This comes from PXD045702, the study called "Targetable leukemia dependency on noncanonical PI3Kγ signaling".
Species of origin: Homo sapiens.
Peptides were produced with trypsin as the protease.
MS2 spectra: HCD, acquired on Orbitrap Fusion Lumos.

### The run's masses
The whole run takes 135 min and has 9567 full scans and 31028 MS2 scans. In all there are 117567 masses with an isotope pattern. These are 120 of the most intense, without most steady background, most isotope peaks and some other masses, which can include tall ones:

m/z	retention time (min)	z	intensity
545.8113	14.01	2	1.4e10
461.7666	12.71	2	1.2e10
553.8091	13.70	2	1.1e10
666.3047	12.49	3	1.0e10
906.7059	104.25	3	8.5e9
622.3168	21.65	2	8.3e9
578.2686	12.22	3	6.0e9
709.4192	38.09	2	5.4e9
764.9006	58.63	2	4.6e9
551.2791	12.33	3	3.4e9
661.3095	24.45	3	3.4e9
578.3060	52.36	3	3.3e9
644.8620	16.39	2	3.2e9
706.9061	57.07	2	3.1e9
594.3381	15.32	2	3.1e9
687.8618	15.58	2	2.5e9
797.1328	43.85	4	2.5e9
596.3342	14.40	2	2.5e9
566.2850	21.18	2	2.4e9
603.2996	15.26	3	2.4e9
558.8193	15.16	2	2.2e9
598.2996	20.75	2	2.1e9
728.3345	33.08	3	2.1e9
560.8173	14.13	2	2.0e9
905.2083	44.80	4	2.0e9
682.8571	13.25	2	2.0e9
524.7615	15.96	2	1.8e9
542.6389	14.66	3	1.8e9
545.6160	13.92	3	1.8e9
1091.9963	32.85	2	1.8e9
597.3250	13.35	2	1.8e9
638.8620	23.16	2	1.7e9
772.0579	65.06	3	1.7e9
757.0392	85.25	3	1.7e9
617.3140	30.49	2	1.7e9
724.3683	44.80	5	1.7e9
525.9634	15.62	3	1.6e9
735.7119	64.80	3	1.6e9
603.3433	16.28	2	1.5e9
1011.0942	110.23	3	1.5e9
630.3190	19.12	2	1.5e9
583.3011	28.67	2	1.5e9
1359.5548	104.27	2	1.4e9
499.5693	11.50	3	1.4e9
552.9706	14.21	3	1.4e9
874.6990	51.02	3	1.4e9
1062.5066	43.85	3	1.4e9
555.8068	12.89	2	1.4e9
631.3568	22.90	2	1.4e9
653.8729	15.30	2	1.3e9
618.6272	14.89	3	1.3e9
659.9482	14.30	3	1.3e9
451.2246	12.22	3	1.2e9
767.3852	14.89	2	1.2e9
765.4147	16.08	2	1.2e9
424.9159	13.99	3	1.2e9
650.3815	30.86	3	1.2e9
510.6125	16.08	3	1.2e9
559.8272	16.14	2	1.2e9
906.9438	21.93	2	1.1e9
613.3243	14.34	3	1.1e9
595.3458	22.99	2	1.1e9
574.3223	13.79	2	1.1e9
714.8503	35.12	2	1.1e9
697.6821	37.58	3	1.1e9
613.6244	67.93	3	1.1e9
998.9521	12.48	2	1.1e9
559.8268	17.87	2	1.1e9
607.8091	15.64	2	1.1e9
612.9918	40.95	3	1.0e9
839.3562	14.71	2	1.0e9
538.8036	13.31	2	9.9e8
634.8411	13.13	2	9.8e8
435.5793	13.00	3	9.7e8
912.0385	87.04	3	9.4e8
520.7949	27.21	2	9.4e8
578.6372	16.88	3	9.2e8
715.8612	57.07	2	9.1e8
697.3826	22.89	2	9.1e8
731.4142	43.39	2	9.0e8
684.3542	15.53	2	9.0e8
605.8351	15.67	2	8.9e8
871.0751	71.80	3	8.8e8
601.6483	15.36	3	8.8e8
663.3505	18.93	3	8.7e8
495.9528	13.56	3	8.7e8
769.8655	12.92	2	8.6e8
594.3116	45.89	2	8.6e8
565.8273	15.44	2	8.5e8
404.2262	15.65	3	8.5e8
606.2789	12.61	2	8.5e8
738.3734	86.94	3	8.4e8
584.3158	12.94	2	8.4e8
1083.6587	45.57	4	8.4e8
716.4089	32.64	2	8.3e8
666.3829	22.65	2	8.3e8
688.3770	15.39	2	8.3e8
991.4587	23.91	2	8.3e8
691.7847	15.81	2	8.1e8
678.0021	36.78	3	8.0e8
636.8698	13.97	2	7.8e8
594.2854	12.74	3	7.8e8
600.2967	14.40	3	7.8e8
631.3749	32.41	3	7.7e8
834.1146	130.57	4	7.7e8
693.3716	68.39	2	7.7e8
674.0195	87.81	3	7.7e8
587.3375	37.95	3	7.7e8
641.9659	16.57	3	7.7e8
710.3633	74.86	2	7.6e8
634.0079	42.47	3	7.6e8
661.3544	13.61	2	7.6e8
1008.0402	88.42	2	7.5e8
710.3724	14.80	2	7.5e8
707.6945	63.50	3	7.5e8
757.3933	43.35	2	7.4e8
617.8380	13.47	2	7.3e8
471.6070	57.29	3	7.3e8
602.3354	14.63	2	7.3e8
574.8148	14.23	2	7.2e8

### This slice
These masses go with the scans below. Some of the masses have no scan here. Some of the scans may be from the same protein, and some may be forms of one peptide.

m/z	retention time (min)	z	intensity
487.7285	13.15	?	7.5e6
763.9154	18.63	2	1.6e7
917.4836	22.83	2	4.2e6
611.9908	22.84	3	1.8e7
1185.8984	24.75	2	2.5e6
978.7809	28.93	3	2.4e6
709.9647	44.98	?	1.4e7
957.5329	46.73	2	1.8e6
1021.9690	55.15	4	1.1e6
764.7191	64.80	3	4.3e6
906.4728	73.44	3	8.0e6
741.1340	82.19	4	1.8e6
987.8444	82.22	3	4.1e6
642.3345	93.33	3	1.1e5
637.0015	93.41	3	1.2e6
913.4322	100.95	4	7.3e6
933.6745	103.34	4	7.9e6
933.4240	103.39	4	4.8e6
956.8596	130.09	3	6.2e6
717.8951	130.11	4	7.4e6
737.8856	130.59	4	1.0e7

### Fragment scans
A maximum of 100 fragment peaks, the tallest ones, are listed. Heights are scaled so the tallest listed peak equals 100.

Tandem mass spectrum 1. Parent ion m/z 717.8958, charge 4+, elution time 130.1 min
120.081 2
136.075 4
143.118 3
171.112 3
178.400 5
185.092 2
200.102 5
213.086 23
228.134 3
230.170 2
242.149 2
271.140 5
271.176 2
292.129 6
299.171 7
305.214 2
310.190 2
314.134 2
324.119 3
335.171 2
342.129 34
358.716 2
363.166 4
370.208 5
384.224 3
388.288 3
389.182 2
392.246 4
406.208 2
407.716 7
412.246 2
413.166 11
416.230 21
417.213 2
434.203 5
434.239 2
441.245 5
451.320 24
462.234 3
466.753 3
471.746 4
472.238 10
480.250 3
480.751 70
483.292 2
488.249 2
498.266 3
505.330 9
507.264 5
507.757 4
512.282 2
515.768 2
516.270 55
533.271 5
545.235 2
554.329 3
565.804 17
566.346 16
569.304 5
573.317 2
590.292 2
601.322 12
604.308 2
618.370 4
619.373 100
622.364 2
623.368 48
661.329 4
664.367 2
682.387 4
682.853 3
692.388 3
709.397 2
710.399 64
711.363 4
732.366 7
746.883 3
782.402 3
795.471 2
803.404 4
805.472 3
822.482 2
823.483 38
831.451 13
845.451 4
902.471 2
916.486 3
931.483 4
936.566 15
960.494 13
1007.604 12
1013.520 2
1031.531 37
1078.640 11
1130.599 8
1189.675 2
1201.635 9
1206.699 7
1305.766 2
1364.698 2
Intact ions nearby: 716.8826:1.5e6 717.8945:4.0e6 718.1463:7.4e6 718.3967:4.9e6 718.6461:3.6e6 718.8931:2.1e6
What each peak is: y1+ +K(tmtpro) (451.320), y2+ +D (566.346), y3+ +G (623.368), y4+ +S (710.399), y5+ +L (823.483), y5++ (412.246), y6+ +I (936.566), y7+ +A (1007.604), y8+ +A (1078.640), y9+ +Q (1206.699), y10+ +V (1305.766), b1+ +(tmtpro)-S (392.246), b2+ +I (505.330), b3+ +N (619.373), b5+ +PD (831.451), b6+ +E (960.494), b7+ +A (1031.531), b8+ +V (1130.599), b9+ +A (1201.635), b10+ +Y (1364.698), y4-H2O+ (692.388), y5-H2O+ (805.472), y9-NH3+ (1189.675), b7-H2O+ (1013.520), internal-AV-CO (143.118), internal-AV (171.112), internal-PD-CO (185.092), internal-QA (200.102), internal-PD (213.086), internal-IN (228.134), internal-AVA (242.149), internal-QAA (271.140), internal-AYG (292.129), internal-AVQ (299.171), internal-PDE-H2O (324.119), internal-PDE (342.129), internal-AYGA (363.166), internal-AAVQ (370.208), internal-QAAI (384.224), internal-PDEA (413.166), Imm-Y (136.075), cleaved tag (305.214)
What it could be: {"(tmtpro)-SINPDEAVAYGAAVQAAILSGDK(tmtpro)": 0.99}

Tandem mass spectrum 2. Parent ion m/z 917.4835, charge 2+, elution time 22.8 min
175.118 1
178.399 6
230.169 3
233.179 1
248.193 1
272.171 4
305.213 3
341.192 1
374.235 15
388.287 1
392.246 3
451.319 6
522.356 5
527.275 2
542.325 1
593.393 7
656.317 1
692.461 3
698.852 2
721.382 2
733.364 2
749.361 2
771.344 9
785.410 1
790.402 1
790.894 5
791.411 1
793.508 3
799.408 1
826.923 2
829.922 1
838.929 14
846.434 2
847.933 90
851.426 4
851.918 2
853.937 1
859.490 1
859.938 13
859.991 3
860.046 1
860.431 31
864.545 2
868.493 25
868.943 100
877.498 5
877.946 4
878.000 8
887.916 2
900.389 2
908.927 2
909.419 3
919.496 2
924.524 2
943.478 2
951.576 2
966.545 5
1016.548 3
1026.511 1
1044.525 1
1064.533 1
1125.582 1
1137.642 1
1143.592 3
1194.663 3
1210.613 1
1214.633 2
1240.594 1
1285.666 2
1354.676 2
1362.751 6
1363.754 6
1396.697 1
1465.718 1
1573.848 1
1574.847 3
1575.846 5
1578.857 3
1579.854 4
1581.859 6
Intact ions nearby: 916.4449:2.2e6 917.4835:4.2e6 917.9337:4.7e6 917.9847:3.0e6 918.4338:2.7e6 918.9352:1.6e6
What each peak is: y1+ +K(tmtpro) (451.319), y2+ +A (522.356), y3+ +A (593.393), y4+ +V (692.461), y5+ +T (793.508), y6+ +A (864.545), y7+ +S (951.576), y9+ +GE (1137.642), y10+ +G (1194.663), y12+ +PA (1362.751), b3-H3PO4+ (542.325), b6-H3PO4+ (785.410), b8-H3PO4+ (943.478), b9-H3PO4+ (1044.525), b10-H3PO4+ (1143.592), b11-H3PO4+ (1214.633), b12-H3PO4+ (1285.666), precursor-H3PO4++ (868.493), cleaved tag (305.213), y12+ M+1 (1363.754)
What it could be: {"(tmtpro)-S(ph)PAGGESATVAAK(tmtpro)": 0.99}

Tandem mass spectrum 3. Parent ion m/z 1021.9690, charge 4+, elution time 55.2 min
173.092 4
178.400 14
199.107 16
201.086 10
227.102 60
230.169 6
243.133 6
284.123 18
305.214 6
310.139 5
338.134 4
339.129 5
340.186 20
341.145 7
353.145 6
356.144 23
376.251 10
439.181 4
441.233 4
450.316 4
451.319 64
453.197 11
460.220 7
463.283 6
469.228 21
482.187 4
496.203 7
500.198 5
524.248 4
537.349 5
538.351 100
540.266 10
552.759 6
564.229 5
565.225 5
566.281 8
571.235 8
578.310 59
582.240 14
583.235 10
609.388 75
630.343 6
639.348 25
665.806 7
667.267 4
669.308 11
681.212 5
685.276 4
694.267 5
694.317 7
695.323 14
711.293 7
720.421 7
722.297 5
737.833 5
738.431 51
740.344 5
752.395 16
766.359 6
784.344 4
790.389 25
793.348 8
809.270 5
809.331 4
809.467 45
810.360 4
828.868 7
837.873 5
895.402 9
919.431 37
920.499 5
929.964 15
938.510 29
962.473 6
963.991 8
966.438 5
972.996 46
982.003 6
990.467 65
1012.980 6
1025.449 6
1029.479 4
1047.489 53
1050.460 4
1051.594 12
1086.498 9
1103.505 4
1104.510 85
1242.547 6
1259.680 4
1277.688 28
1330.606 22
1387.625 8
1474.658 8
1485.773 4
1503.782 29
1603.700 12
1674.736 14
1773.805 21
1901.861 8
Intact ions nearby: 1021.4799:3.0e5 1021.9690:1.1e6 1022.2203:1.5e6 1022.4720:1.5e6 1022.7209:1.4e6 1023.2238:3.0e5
What each peak is: y1+ +K(tmtpro) (451.319), y2+ +S (538.351), y3+ +A (609.388), y4+ +E (738.431), y5+ +A (809.467), y6+ +E (938.510), y7+ +L (1051.594), y9+ +PE (1277.688), y9++ (639.348), y11+ +PE (1503.782), y11++ (752.395), y14++ +PEE (929.964), b1+ +(tmtpro)-A (376.251), b2+ +S (463.283), b3+ +D (578.310), b5+ +PD (790.389), b6+ +E (919.431), b7+ +A (990.467), b8+ +G (1047.489), b9+ +G (1104.510), b11+ +PE (1330.606), b12+ +G (1387.625), b13+ +S (1474.658), b14+ +E (1603.700), b15+ +A (1674.736), b16+ +V (1773.805), b17+ +Q (1901.861), y4-H2O+ (720.421), y6-H2O+ (920.499), y9-H2O+ (1259.680), y9-H2O++ (630.343), y11-H2O+ (1485.773), b8-H2O+ (1029.479), b9-H2O+ (1086.498), a7+ (962.473), internal-EA-CO (173.092), internal-PE-CO (199.107), internal-EA (201.086), internal-PE (227.102), internal-EL (243.133), internal-GPE (284.123), internal-PEE-H2O (338.134), internal-PEL (340.186), internal-GGPE (341.145), internal-PEE (356.144), internal-PEEP (453.197), internal-EPEL (469.228), internal-PEGSE (500.198), internal-PELEA (540.266), internal-PEPEL (566.281), internal-PEGSEA (571.235), internal-PEEPE (582.240), internal-PELEAE (669.308), internal-PEPELE (695.323), cleaved tag (305.214)
What it could be: {"(tmtpro)-ASDPDEAGGPEGSEAVQSGT(ph)PEEPEPELEAEASK(tmtpro)": 0.55, "(tmtpro)-ASDPDEAGGPEGSEAVQS(ph)GTPEEPEPELEAEASK(tmtpro)": 0.40}
Localization is not certain.

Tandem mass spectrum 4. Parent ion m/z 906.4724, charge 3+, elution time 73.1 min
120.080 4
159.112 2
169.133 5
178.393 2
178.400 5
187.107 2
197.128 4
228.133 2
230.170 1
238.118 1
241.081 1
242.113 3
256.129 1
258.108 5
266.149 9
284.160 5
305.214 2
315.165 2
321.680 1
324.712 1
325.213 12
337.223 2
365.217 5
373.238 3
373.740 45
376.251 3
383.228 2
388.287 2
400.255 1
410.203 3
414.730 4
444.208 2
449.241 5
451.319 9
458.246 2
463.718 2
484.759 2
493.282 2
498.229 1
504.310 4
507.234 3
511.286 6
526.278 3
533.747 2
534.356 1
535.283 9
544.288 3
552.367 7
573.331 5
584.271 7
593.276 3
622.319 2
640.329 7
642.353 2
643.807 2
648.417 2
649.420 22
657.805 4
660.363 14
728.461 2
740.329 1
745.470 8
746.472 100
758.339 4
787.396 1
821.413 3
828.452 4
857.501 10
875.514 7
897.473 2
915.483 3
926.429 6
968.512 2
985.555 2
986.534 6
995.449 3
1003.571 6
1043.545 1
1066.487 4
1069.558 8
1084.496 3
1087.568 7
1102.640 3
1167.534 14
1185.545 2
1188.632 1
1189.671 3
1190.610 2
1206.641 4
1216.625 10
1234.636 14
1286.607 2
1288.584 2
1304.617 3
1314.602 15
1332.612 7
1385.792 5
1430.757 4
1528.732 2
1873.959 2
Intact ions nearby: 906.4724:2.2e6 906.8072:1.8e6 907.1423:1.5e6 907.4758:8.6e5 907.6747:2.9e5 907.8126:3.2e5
What each peak is: y1+ +K(tmtpro) (451.319), y2+ +T (552.367), y3+ +P (649.420), y3++ (325.213), y4+ +P (746.472), y4++ (373.740), y5+ +E (875.514), y6+ +Q (1003.571), y7+ +V (1102.640), y8+ +S (1189.671), y10+ +PV (1385.792), b1+ +(tmtpro)-A (376.251), b2+ +Q (504.310), b4+ +S(ph)S (758.339), b6+ +PA (926.429), b8+ +SA (1084.496), b9+ +T (1185.545), b10+ +F (1332.612), b12+ +PV (1528.732), y2-H2O+ (534.356), y4-H2O+ (728.461), y5-H2O+ (857.501), y6-H2O+ (985.555), y6-H2O++ (493.282), b3-H3PO4+ (573.331), b4-H3PO4+ (660.363), b4-H2O+ (740.329), b6-H3PO4+ (828.452), b7-H3PO4+ (915.483), b7-H2O+ (995.449), b8-H2O+ (1066.487), b9-H3PO4+ (1087.568), b9-H2O+ (1167.534), b10-H3PO4+ (1234.636), b10-H2O+ (1314.602), b12-H3PO4+ (1430.757), b16-H3PO4+ (1873.959), a10+ (1304.617), internal-VS-CO (159.112), internal-PV-CO (169.133), internal-VS (187.107), internal-PV (197.128), internal-VQ (228.133), internal-SPA-H2O (238.118), internal-SPA (256.129), internal-QE (258.108), internal-PVS-H2O (266.149), internal-PVS (284.160), internal-SVQ (315.165), internal-PVSV (383.228), internal-SVQE (444.208), internal-PVSVQ (511.286), internal-PVSVQE (640.329), Imm-F (120.080), cleaved tag (305.214)
What it could be: {"(tmtpro)-AQS(ph)SPASATFPVSVQEPPTK(tmtpro)": 0.60, "(tmtpro)-AQSS(ph)PASATFPVSVQEPPTK(tmtpro)": 0.40}
Localization is not certain.

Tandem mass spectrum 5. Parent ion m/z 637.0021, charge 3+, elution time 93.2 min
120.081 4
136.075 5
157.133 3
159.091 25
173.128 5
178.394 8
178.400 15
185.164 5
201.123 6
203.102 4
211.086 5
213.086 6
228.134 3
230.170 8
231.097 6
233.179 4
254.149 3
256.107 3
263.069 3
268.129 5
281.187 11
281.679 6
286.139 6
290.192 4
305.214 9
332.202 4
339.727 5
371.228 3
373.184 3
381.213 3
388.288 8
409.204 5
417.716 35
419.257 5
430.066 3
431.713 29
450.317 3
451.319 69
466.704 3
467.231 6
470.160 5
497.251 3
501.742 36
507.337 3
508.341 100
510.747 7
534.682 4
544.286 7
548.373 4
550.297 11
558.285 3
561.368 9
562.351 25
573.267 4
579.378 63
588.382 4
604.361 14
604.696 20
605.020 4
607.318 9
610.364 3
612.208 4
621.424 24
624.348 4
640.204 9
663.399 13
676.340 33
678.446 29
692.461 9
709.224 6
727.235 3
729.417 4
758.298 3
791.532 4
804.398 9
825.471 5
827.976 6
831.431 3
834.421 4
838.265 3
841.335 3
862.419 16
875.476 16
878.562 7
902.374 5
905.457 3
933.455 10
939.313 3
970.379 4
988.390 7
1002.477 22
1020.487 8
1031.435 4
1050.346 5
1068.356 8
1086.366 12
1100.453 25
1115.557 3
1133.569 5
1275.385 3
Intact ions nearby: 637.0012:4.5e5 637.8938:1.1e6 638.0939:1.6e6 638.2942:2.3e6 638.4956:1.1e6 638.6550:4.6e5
What each peak is: y1+ +K(tmtpro) (451.319), y2+ +Q (579.378), y2++ (290.192), y3+ +V (678.446), y3++ (339.727), y4+ +L (791.532), y5+ +S (878.562), b1+ +(tmtpro)-N (419.257), b2+ +M (550.297), b3+ +G (607.318), b6+ +S(ph)WA (1031.435), y2-H2O+ (561.368), y2-NH3+ (562.351), y2-NH3++ (281.679), b4-H3PO4+ (676.340), b5-H3PO4+ (862.419), b6-H3PO4+ (933.455), b7-H3PO4+ (1020.487), b7-H2O+ (1100.453), b8-H3PO4+ (1133.569), internal-ASLV (371.228), Imm-W (159.091), cleaved tag (305.214)
What it could be: {"(tmtpro)-NMGS(ph)WASLVQK(tmtpro)": 0.99}

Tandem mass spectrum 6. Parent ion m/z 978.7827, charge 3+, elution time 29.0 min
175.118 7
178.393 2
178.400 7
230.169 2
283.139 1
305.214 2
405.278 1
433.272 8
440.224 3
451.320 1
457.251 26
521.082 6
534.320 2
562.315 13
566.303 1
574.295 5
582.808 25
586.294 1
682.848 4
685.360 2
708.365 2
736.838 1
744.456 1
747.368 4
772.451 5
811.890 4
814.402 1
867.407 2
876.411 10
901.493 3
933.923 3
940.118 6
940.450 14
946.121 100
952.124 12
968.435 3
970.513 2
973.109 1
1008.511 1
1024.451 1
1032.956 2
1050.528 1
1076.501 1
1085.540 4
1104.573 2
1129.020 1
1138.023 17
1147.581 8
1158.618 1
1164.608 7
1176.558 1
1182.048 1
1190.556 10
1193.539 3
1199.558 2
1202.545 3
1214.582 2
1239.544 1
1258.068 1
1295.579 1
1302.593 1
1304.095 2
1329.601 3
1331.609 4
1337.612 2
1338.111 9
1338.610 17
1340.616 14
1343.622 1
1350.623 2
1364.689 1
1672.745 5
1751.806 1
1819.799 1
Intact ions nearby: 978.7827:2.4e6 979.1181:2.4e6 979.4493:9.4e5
What each peak is: y1+ +R (175.118), y4+ +PGQ (457.251), y5+ +E (586.294), y6+ +V (685.360), y7+ +E (814.402), y10+ +PPR (1164.608), y10++ (582.808), y12+ +AE (1364.689), y12++ (682.848), y13++ +E (747.368), y14++ +E (811.890), y15+ +E (1751.806), y15++ (876.411), y16++ +D (933.923), b1+ +(tmtpro)-Q (433.272), b2+ +E (562.315), b4+ +PI (772.451), b5+ +E (901.493), b18++ (1239.544), y4-NH3+ (440.224), y9-NH3+ (1050.528), y10-NH3+ (1147.581), y10-NH3++ (574.295), y15-H2O++ (867.407), y17-H3PO4++ (968.435), y18-H3PO4++ (1032.956), y20-H3PO4++ (1138.023), y21-H3PO4++ (1202.545), b7-H3PO4+ (1085.540), b8-H3PO4+ (1214.582), b9-H3PO4+ (1343.622), b12-H3PO4+ (1672.745), b16-H3PO4++ (1076.501), b18-H3PO4++ (1190.556), a1+ (405.278), a2+ (534.320), a4+ (744.456), precursor-H3PO4+++ (946.121), precursor-NH3+++ (973.109), internal-PGQ (283.139), internal-PPREVE (708.365), cleaved tag (305.214)
What it could be: {"(tmtpro)-QEPIES(ph)DEEEAEPPREVEPGQR": 0.99}

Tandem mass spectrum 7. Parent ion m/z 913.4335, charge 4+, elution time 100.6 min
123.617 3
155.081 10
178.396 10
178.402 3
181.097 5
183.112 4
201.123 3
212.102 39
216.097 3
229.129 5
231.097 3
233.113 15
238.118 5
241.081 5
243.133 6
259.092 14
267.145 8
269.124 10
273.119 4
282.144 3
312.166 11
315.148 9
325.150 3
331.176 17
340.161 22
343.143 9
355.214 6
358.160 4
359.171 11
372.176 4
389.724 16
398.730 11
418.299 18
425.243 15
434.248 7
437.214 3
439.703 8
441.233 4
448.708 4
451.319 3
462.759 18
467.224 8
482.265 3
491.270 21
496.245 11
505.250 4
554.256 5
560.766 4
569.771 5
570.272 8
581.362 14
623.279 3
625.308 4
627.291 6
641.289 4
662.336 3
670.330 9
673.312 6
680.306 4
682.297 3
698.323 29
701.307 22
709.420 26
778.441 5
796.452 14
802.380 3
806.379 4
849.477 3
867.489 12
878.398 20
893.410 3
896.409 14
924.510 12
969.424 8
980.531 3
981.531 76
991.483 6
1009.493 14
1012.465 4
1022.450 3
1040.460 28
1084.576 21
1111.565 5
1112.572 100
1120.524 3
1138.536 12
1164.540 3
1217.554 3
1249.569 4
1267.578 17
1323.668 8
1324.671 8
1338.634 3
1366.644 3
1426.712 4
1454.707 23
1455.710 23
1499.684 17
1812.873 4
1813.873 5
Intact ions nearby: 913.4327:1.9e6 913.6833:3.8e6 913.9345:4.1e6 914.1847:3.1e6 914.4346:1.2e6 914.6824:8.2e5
What each peak is: y2+ +VD (233.113), y7+ (802.380), y16+ (1499.684), b1+ +(tmtpro)-L (418.299), b2+ +Y (581.362), b3+ +Q (709.420), b4+ +S (796.452), b5+ +A (867.489), b6+ +G (924.510), b7+ +G (981.531), b8+ +M (1112.572), b11+ +PGG (1323.668), b12+ +M (1454.707), b16+ (1812.873), b4-H2O+ (778.441), b5-H2O+ (849.477), a8+ (1084.576), a12+ (1426.712), internal-PGG (212.102), internal-SAG (216.097), internal-PGGG (269.124), internal-SAGG (273.119), internal-PPS (282.144), internal-PGGGA (340.161), internal-GGMP (343.143), internal-EEV (358.160), internal-PGGF (359.171), internal-IEE (372.176), internal-PGGGAP (437.214), internal-PTIE (441.233), internal-PPSGGA (467.224), b11+ M+1 (1324.671), b12+ M+1 (1455.710), b16+ M+1 (1813.873)
What it could be: {"(tmtpro)-LYQSAGGMPGGMPGGFPGGGAPPSGGASSGPTIEEVD": 0.90}

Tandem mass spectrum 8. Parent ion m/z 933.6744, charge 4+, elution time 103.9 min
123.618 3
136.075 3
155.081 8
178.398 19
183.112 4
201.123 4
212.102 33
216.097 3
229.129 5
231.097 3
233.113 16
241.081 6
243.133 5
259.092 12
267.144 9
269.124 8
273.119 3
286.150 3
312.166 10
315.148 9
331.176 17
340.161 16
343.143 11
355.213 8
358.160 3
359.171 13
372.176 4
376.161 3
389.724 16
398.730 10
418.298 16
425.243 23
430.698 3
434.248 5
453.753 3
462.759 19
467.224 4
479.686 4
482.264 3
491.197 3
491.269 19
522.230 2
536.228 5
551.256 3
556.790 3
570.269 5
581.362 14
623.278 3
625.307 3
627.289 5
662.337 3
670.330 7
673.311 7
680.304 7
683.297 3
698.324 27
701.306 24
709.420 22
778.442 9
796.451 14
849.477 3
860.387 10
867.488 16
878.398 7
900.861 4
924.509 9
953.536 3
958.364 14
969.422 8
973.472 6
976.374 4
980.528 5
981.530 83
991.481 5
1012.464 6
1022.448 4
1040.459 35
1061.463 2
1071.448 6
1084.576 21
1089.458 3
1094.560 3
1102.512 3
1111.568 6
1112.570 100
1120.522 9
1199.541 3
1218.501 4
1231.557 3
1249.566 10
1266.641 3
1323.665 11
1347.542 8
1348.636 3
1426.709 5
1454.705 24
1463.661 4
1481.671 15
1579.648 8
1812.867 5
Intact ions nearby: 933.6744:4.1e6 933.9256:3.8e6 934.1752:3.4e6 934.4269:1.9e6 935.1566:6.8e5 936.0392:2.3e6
What each peak is: y2+ +VD (233.113), y4+ +EE (491.197), y16+ (1579.648), b1+ +(tmtpro)-L (418.298), b2+ +Y (581.362), b3+ +Q (709.420), b4+ +S (796.451), b5+ +A (867.488), b6+ +G (924.509), b7+ +G (981.530), b8+ +M (1112.570), b10+ +PG (1266.641), b11+ +G (1323.665), b12+ +M (1454.705), b16+ (1812.867), y16-H3PO4+ (1481.671), b4-H2O+ (778.442), b5-H2O+ (849.477), b8-H2O+ (1094.560), a7+ (953.536), a8+ (1084.576), a12+ (1426.709), internal-PGG (212.102), internal-SAG (216.097), internal-PGGG (269.124), internal-SAGG (273.119), internal-PGGGA (340.161), internal-GGMP (343.143), internal-EEV (358.160), internal-PGGF (359.171), internal-IEE (372.176), internal-PPSGGA (467.224), Imm-Y (136.075)
What it could be: {"(tmtpro)-LYQSAGGMPGGMPGGFPGGGAPPSGGASS(ph)GPTIEEVD selected as M+1": 0.30, "(tmtpro)-LYQSAGGMPGGMPGGFPGGGAPPSGGAS(ph)SGPTIEEVD selected as M+1": 0.25, "(tmtpro)-LYQSAGGMPGGMPGGFPGGGAPPS(ph)GGASSGPTIEEVD selected as M+1": 0.20, "(tmtpro)-LYQSAGGMPGGMPGGFPGGGAPPSGGASSGPT(ph)IEEVD selected as M+1": 0.10}
Localization is not certain.

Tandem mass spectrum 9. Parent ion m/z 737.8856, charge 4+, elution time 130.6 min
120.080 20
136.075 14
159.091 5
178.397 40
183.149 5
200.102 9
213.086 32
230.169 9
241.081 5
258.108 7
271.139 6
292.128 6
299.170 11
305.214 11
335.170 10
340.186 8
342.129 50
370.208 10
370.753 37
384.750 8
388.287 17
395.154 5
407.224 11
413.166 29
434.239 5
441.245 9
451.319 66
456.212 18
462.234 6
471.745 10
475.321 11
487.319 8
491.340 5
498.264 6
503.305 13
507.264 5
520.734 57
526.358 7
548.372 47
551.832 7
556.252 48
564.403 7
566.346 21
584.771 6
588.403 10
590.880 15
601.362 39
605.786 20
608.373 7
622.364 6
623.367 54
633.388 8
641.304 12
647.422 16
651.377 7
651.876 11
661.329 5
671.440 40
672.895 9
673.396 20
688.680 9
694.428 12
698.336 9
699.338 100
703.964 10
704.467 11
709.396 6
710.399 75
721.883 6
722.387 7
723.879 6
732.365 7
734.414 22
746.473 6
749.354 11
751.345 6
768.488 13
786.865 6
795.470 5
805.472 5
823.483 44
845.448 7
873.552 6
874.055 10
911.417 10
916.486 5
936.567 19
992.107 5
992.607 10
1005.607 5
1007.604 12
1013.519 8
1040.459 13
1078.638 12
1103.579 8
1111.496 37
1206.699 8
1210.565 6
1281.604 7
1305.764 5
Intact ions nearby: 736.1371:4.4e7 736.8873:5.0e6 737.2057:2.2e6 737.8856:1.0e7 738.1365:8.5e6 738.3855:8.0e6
Against scan 1, the neutral mass is about 79.96 Da heavier. The peaks in common include that scan's y3+, y4+, y5+, y6+, y7+, y8+, y9+ and y10+. Moved by the same mass: that scan's b3+ to 699.338, b5+ to 911.417, b6+ to 1040.459, b7+ to 1111.496, b8+ to 1210.565.
What each peak is: y1+ +K(tmtpro) (451.319), y2+ +D (566.346), y3+ +G (623.367), y4+ +S (710.399), y5+ +L (823.483), y6+ +I (936.567), y7+ +A (1007.604), y8+ +A (1078.638), y9+ +Q (1206.699), y10+ +V (1305.764), b3+ +(tmtpro)-S(ph)IN (699.338), b5+ +PD (911.417), b6+ +E (1040.459), b7+ +A (1111.496), b8+ +V (1210.565), b9+ +A (1281.604), y5-H2O+ (805.472), b2-H3PO4+ (487.319), b3-H3PO4+ (601.362), b7-H3PO4+ (1013.519), internal-GAA (200.102), internal-QAA (271.139), internal-AYG (292.128), internal-AVQ (299.170), internal-PDE (342.129), internal-AAVQ (370.208), internal-PDEA (413.166), Imm-Y (136.075), cleaved tag (305.214)
What it could be: {"(tmtpro)-S(ph)INPDEAVAYGAAVQAAILSGDK(tmtpro)": 0.99}

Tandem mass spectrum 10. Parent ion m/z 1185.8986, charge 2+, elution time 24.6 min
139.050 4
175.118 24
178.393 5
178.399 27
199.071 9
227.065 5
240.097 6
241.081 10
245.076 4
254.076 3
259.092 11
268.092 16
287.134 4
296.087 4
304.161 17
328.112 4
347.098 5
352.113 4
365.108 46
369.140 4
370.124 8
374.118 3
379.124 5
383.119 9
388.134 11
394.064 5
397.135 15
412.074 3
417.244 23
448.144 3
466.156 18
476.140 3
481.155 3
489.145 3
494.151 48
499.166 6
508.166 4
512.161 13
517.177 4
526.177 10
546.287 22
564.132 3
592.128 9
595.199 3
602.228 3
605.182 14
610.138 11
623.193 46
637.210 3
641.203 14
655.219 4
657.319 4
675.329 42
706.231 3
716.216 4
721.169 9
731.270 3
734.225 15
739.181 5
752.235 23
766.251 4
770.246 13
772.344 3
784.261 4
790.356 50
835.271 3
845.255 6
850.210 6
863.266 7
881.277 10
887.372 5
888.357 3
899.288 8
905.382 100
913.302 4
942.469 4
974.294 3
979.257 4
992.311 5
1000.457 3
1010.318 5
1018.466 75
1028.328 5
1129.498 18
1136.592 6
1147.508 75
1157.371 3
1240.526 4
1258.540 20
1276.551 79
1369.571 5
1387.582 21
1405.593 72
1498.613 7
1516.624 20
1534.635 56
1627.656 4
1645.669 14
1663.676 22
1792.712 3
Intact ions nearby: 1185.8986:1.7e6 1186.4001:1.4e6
What each peak is: none
What it could be: unknown

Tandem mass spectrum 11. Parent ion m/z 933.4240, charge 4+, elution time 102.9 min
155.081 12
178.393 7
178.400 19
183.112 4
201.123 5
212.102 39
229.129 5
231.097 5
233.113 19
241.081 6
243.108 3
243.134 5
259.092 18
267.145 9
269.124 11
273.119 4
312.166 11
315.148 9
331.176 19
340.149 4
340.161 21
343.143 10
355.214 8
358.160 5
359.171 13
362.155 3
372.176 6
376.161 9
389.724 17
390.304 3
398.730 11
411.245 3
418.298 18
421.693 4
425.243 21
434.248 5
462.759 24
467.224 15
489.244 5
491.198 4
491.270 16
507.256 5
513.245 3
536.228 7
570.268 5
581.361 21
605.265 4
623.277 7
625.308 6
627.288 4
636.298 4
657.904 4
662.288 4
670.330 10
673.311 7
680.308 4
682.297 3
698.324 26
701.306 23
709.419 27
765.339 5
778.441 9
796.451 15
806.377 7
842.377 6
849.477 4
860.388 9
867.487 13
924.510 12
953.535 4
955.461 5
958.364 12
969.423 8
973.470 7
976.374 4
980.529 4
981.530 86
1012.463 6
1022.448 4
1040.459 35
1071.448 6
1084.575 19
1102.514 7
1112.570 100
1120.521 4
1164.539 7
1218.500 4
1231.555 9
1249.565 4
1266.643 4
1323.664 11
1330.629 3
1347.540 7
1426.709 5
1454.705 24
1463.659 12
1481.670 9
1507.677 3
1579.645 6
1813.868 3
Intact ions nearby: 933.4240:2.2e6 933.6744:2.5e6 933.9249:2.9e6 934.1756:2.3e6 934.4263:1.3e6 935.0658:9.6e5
What each peak is: y2+ +VD (233.113), y3+ +E (362.155), y4+ +E (491.198), y16+ (1579.645), b1+ +(tmtpro)-L (418.298), b2+ +Y (581.361), b3+ +Q (709.419), b4+ +S (796.451), b5+ +A (867.487), b6+ +G (924.510), b7+ +G (981.530), b8+ +M (1112.570), b10+ +PG (1266.643), b11+ +G (1323.664), b12+ +M (1454.705), y16-H3PO4+ (1481.670), b4-H2O+ (778.441), b5-H2O+ (849.477), a1+ (390.304), a7+ (953.535), a8+ (1084.575), a12+ (1426.709), internal-PGG (212.102), internal-GGGA (243.108), internal-PGGG (269.124), internal-SAGG (273.119), internal-EEV-H2O (340.149), internal-PGGGA (340.161), internal-GGMP (343.143), internal-EEV (358.160), internal-PGGF (359.171), internal-IEE (372.176), internal-PPSGGA (467.224), internal-PGGFPG (513.245)
What it could be: {"(tmtpro)-LYQSAGGMPGGMPGGFPGGGAPPSGGAS(ph)SGPTIEEVD": 0.30, "(tmtpro)-LYQSAGGMPGGMPGGFPGGGAPPSGGASS(ph)GPTIEEVD": 0.25, "(tmtpro)-LYQSAGGMPGGMPGGFPGGGAPPS(ph)GGASSGPTIEEVD": 0.25, "(tmtpro)-LYQSAGGMPGGMPGGFPGGGAPPSGGASSGPT(ph)IEEVD": 0.05}
Localization is not certain.

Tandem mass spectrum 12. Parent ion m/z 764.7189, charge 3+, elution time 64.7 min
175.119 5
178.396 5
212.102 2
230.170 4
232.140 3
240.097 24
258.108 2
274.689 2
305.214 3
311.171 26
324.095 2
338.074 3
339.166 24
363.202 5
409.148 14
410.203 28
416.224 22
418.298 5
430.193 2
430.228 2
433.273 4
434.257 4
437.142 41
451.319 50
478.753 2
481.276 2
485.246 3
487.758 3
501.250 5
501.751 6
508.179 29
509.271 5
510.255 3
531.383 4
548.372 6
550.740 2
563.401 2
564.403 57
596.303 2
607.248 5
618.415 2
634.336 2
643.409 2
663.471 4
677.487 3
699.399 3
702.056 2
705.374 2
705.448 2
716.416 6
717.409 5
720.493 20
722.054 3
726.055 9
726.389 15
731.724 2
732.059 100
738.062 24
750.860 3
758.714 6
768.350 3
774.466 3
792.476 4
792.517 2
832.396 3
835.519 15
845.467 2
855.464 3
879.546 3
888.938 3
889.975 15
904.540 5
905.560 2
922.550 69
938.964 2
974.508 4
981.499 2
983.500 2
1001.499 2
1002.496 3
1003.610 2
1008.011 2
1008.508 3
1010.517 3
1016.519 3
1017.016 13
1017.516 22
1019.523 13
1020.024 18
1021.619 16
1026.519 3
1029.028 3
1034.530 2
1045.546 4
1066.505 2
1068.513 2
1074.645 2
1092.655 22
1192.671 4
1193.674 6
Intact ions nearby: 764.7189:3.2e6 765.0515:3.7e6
What each peak is: y1+ +R (175.119), y2+ +G (232.140), y4+ +PS (416.224), b1+ +(tmtpro)-L (418.298), b2+ +L (531.383), b3+ +S (618.415), b4+ +S (705.448), b5+ +S (792.476), b6+ +L (905.560), b9+ +TAD (1192.671), y5-H3PO4+ (485.246), y9-H3PO4+ (1001.499), y9-H3PO4++ (501.250), b5-H2O+ (774.466), precursor-H3PO4+++ (731.724), precursor-NH3+++ (758.714), cleaved tag (305.214), y9-H3PO4++ M+1 (501.751), precursor-H3PO4+++ M+1 (732.059), y9-H3PO4+ M+1 (1002.496), b9+ M+1 (1193.674)
What it could be: {"(tmtpro)-LLSSSLTADC(cam)SLRS(ph)PSGR selected as M+1": 0.85}

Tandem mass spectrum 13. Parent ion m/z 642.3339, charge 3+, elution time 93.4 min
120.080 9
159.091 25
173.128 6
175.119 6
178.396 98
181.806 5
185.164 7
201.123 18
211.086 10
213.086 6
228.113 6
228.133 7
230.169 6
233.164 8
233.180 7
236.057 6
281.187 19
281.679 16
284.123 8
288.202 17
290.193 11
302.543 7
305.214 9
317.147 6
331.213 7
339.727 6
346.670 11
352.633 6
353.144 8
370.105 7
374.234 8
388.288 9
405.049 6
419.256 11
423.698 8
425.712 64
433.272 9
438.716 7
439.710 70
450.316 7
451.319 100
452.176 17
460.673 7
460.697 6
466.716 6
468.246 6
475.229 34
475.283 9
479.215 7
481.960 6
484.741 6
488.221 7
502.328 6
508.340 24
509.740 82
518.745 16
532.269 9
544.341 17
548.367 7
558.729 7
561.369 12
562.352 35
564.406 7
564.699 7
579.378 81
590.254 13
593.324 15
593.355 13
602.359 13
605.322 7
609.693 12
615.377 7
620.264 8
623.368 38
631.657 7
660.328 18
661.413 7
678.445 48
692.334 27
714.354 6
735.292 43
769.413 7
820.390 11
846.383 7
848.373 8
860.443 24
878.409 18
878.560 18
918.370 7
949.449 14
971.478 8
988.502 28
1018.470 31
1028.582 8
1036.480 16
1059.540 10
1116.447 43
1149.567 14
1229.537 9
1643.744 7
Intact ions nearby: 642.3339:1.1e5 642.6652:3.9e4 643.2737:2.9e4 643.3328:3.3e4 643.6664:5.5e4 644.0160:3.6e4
Against scan 5, the neutral mass is about 16.00 Da heavier. The peaks in common include that scan's b1+, y1+, y2+, y2++, y3+, y3++ and y5+.
What each peak is: y1+ +K(tmtpro) (451.319), y2+ +Q (579.378), y2++ (290.193), y3+ +V (678.445), y3++ (339.727), y5+ +SL (878.560), b1+ +(tmtpro)-N (419.256), y2-H2O+ (561.369), y2-NH3+ (562.352), y2-NH3++ (281.679), y3-NH3+ (661.413), y3-NH3++ (331.213), b4-H3PO4+ (692.334), b5-H3PO4+ (878.409), b6-H3PO4+ (949.449), b7-H3PO4+ (1036.480), b7-H2O+ (1116.447), b8-H3PO4+ (1149.567), b8-H2O+ (1229.537), Imm-W (159.091), cleaved tag (305.214)
What it could be: {"(tmtpro)-NM(ox)GS(ph)WASLVQK(tmtpro)": 0.99}

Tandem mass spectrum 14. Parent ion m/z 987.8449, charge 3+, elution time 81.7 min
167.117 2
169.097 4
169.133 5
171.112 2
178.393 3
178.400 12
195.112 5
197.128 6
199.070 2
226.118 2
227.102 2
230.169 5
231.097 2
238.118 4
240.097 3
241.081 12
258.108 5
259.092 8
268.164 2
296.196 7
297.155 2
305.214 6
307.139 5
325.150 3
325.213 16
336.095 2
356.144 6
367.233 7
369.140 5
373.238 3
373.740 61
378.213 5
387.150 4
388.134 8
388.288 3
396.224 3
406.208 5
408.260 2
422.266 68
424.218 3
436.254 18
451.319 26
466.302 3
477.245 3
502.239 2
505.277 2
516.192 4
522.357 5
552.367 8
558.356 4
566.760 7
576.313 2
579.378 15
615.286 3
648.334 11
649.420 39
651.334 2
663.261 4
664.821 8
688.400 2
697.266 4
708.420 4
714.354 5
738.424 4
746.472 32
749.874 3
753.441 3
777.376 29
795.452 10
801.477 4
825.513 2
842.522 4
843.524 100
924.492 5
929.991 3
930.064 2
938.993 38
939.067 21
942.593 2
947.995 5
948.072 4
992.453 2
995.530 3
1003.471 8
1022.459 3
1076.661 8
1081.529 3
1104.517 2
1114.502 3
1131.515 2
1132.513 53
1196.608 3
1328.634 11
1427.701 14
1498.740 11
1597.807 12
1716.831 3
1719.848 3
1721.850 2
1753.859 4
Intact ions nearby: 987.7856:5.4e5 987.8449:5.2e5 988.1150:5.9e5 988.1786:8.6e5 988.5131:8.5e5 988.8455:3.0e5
What each peak is: y1+ +K(tmtpro) (451.319), y2+ +T (552.367), y3+ +P (649.420), y3++ (325.213), y4+ +P (746.472), y4++ (373.740), y5+ +P (843.524), y5++ (422.266), y6+ +V (942.593), b1+ +(tmtpro)-M (436.254), b3+ +PD (648.334), b4+ +E (777.376), b6+ +PE (1003.471), b7+ +E (1132.513), b9+ +PV (1328.634), b10+ +V (1427.701), b11+ +A (1498.740), b12+ +V (1597.807), y5-H2O+ (825.513), b7-H2O+ (1114.502), b14-H3PO4+ (1753.859), a1+ (408.260), a7+ (1104.517), internal-PP-CO (167.117), internal-PA (169.097), internal-PV-CO (169.133), internal-VA (171.112), internal-PP (195.112), internal-PV (197.128), internal-EP (227.102), internal-EE-CO (231.097), internal-EE-H2O (241.081), internal-EE (259.092), internal-PAV (268.164), internal-PVV (296.196), internal-S(ph)PA (336.095), internal-EPE (356.144), internal-PVVA (367.233), internal-PVVAV (466.302), internal-PEEPVV (651.334), internal-PDEPEE (697.266), cleaved tag (305.214)
What it could be: {"(tmtpro)-MPDEPEEPVVAVSS(ph)PAVPPPTK(tmtpro)": 0.85, "(tmtpro)-MPDEPEEPVVAVS(ph)SPAVPPPTK(tmtpro)": 0.15}
Localization is not certain.

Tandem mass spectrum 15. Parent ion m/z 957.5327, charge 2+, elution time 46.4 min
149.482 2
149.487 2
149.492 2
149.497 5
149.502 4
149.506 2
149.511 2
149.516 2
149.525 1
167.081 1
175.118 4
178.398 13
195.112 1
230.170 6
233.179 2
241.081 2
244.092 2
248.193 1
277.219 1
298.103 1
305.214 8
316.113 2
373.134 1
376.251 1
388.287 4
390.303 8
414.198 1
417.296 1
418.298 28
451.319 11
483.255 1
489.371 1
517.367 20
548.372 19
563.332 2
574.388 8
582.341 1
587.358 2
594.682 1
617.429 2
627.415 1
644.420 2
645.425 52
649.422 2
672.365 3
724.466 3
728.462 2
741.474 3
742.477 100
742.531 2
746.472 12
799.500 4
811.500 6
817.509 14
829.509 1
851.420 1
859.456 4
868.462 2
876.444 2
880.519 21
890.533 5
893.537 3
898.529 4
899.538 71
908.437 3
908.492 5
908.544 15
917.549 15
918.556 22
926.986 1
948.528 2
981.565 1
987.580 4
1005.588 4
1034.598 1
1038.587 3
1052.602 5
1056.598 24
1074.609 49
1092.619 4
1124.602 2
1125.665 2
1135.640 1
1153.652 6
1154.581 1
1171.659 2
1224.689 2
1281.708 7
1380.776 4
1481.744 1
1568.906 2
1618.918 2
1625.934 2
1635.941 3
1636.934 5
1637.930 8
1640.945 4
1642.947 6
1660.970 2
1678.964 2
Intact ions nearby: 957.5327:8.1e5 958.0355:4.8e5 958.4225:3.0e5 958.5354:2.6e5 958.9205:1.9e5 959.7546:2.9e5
What each peak is: y1+ +K(tmtpro) (451.319), y2+ +P (548.372), y4+ +PP (742.477), b1+ +(tmtpro)-L (418.298), b2+ +V (517.367), b3+ +G (574.388), b4+ +A (645.425), b5+ +T (746.472), b6+ +A (817.509), b7+ +T (918.556), b8+ +S (1005.588), y4-H2O+ (724.466), y5-H3PO4+ (811.500), y6-H3PO4+ (898.529), b4-H2O+ (627.415), b5-H2O+ (728.462), b6-H2O+ (799.500), b8-H2O+ (987.580), b9-H3PO4+ (1074.609), b9-H2O+ (1154.581), b10-H3PO4+ (1171.659), a1+ (390.303), a2+ (489.371), a4+ (617.429), precursor-H3PO4++ (908.544), precursor-H2O++ (948.528), internal-PP (195.112), cleaved tag (305.214)
What it could be: {"(tmtpro)-LVGATATSS(ph)PPPK(tmtpro)": 0.90, "(tmtpro)-LVGATATS(ph)SPPPK(tmtpro)": 0.10}
Localization is not certain.

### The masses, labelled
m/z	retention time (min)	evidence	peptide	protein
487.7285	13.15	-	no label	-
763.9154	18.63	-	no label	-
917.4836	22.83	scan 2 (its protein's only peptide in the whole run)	(tmtpro)-S(ph)PAGGESATVAAK(tmtpro)	NAA30 (rests on one peptide)
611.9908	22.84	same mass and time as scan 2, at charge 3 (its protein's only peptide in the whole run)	(tmtpro)-S(ph)PAGGESATVAAK(tmtpro)	NAA30 (rests on one peptide)
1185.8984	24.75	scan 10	no label	-
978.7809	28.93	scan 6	(tmtpro)-QEPIES(ph)DEEEAEPPREVEPGQR	HDAC4
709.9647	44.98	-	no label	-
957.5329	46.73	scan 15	(tmtpro)-LVGATATSS(ph)PPPK(tmtpro) (site uncertain)	FYTTD1
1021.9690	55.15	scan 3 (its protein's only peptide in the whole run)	(tmtpro)-ASDPDEAGGPEGSEAVQSGT(ph)PEEPEPELEAEASK(tmtpro) (site uncertain)	NOL3 (rests on one peptide)
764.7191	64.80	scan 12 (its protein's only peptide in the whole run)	(tmtpro)-LLSSSLTADC(cam)SLRS(ph)PSGR selected as M+1	NAA30 (rests on one peptide)
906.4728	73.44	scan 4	(tmtpro)-AQS(ph)SPASATFPVSVQEPPTK(tmtpro) (site uncertain)	HDAC4
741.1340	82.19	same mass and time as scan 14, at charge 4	(tmtpro)-MPDEPEEPVVAVSS(ph)PAVPPPTK(tmtpro) (site uncertain)	BRD4
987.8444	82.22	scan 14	(tmtpro)-MPDEPEEPVVAVSS(ph)PAVPPPTK(tmtpro) (site uncertain)	BRD4
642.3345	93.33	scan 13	(tmtpro)-NM(ox)GS(ph)WASLVQK(tmtpro)	BRD4
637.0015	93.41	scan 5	(tmtpro)-NMGS(ph)WASLVQK(tmtpro)	BRD4
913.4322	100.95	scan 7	(tmtpro)-LYQSAGGMPGGMPGGFPGGGAPPSGGASSGPTIEEVD	HSPA8
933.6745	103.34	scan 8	(tmtpro)-LYQSAGGMPGGMPGGFPGGGAPPSGGASS(ph)GPTIEEVD selected as M+1 (site uncertain)	HSPA8
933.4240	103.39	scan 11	(tmtpro)-LYQSAGGMPGGMPGGFPGGGAPPSGGAS(ph)SGPTIEEVD (site uncertain)	HSPA8
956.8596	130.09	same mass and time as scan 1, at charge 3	(tmtpro)-SINPDEAVAYGAAVQAAILSGDK(tmtpro)	HSPA8
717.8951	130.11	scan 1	(tmtpro)-SINPDEAVAYGAAVQAAILSGDK(tmtpro)	HSPA8
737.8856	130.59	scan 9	(tmtpro)-S(ph)INPDEAVAYGAAVQAAILSGDK(tmtpro)	HSPA8

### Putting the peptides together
- Scans 1, 7, 8, 9 and 11: 2 peptides of Heat shock cognate 71 kDa protein (HSPA8, P11142). These scans cover residues 362-384 and 610-646 of its 646 residues.
- Scans 2 and 12: 2 peptides of N-alpha-acetyltransferase 30 (NAA30, Q147X3). These scans cover residues 55-67 and 186-203 of its 362 residues.
- Scans 4 and 6: 2 peptides of Histone deacetylase 4 (HDAC4, P56524). These scans cover residues 560-581 and 630-649 of its 1084 residues.
- Scans 5, 13 and 14: 2 peptides of Bromodomain-containing protein 4 (BRD4, O60885). These scans cover residues 457-478 and 1198-1208 of its 1362 residues.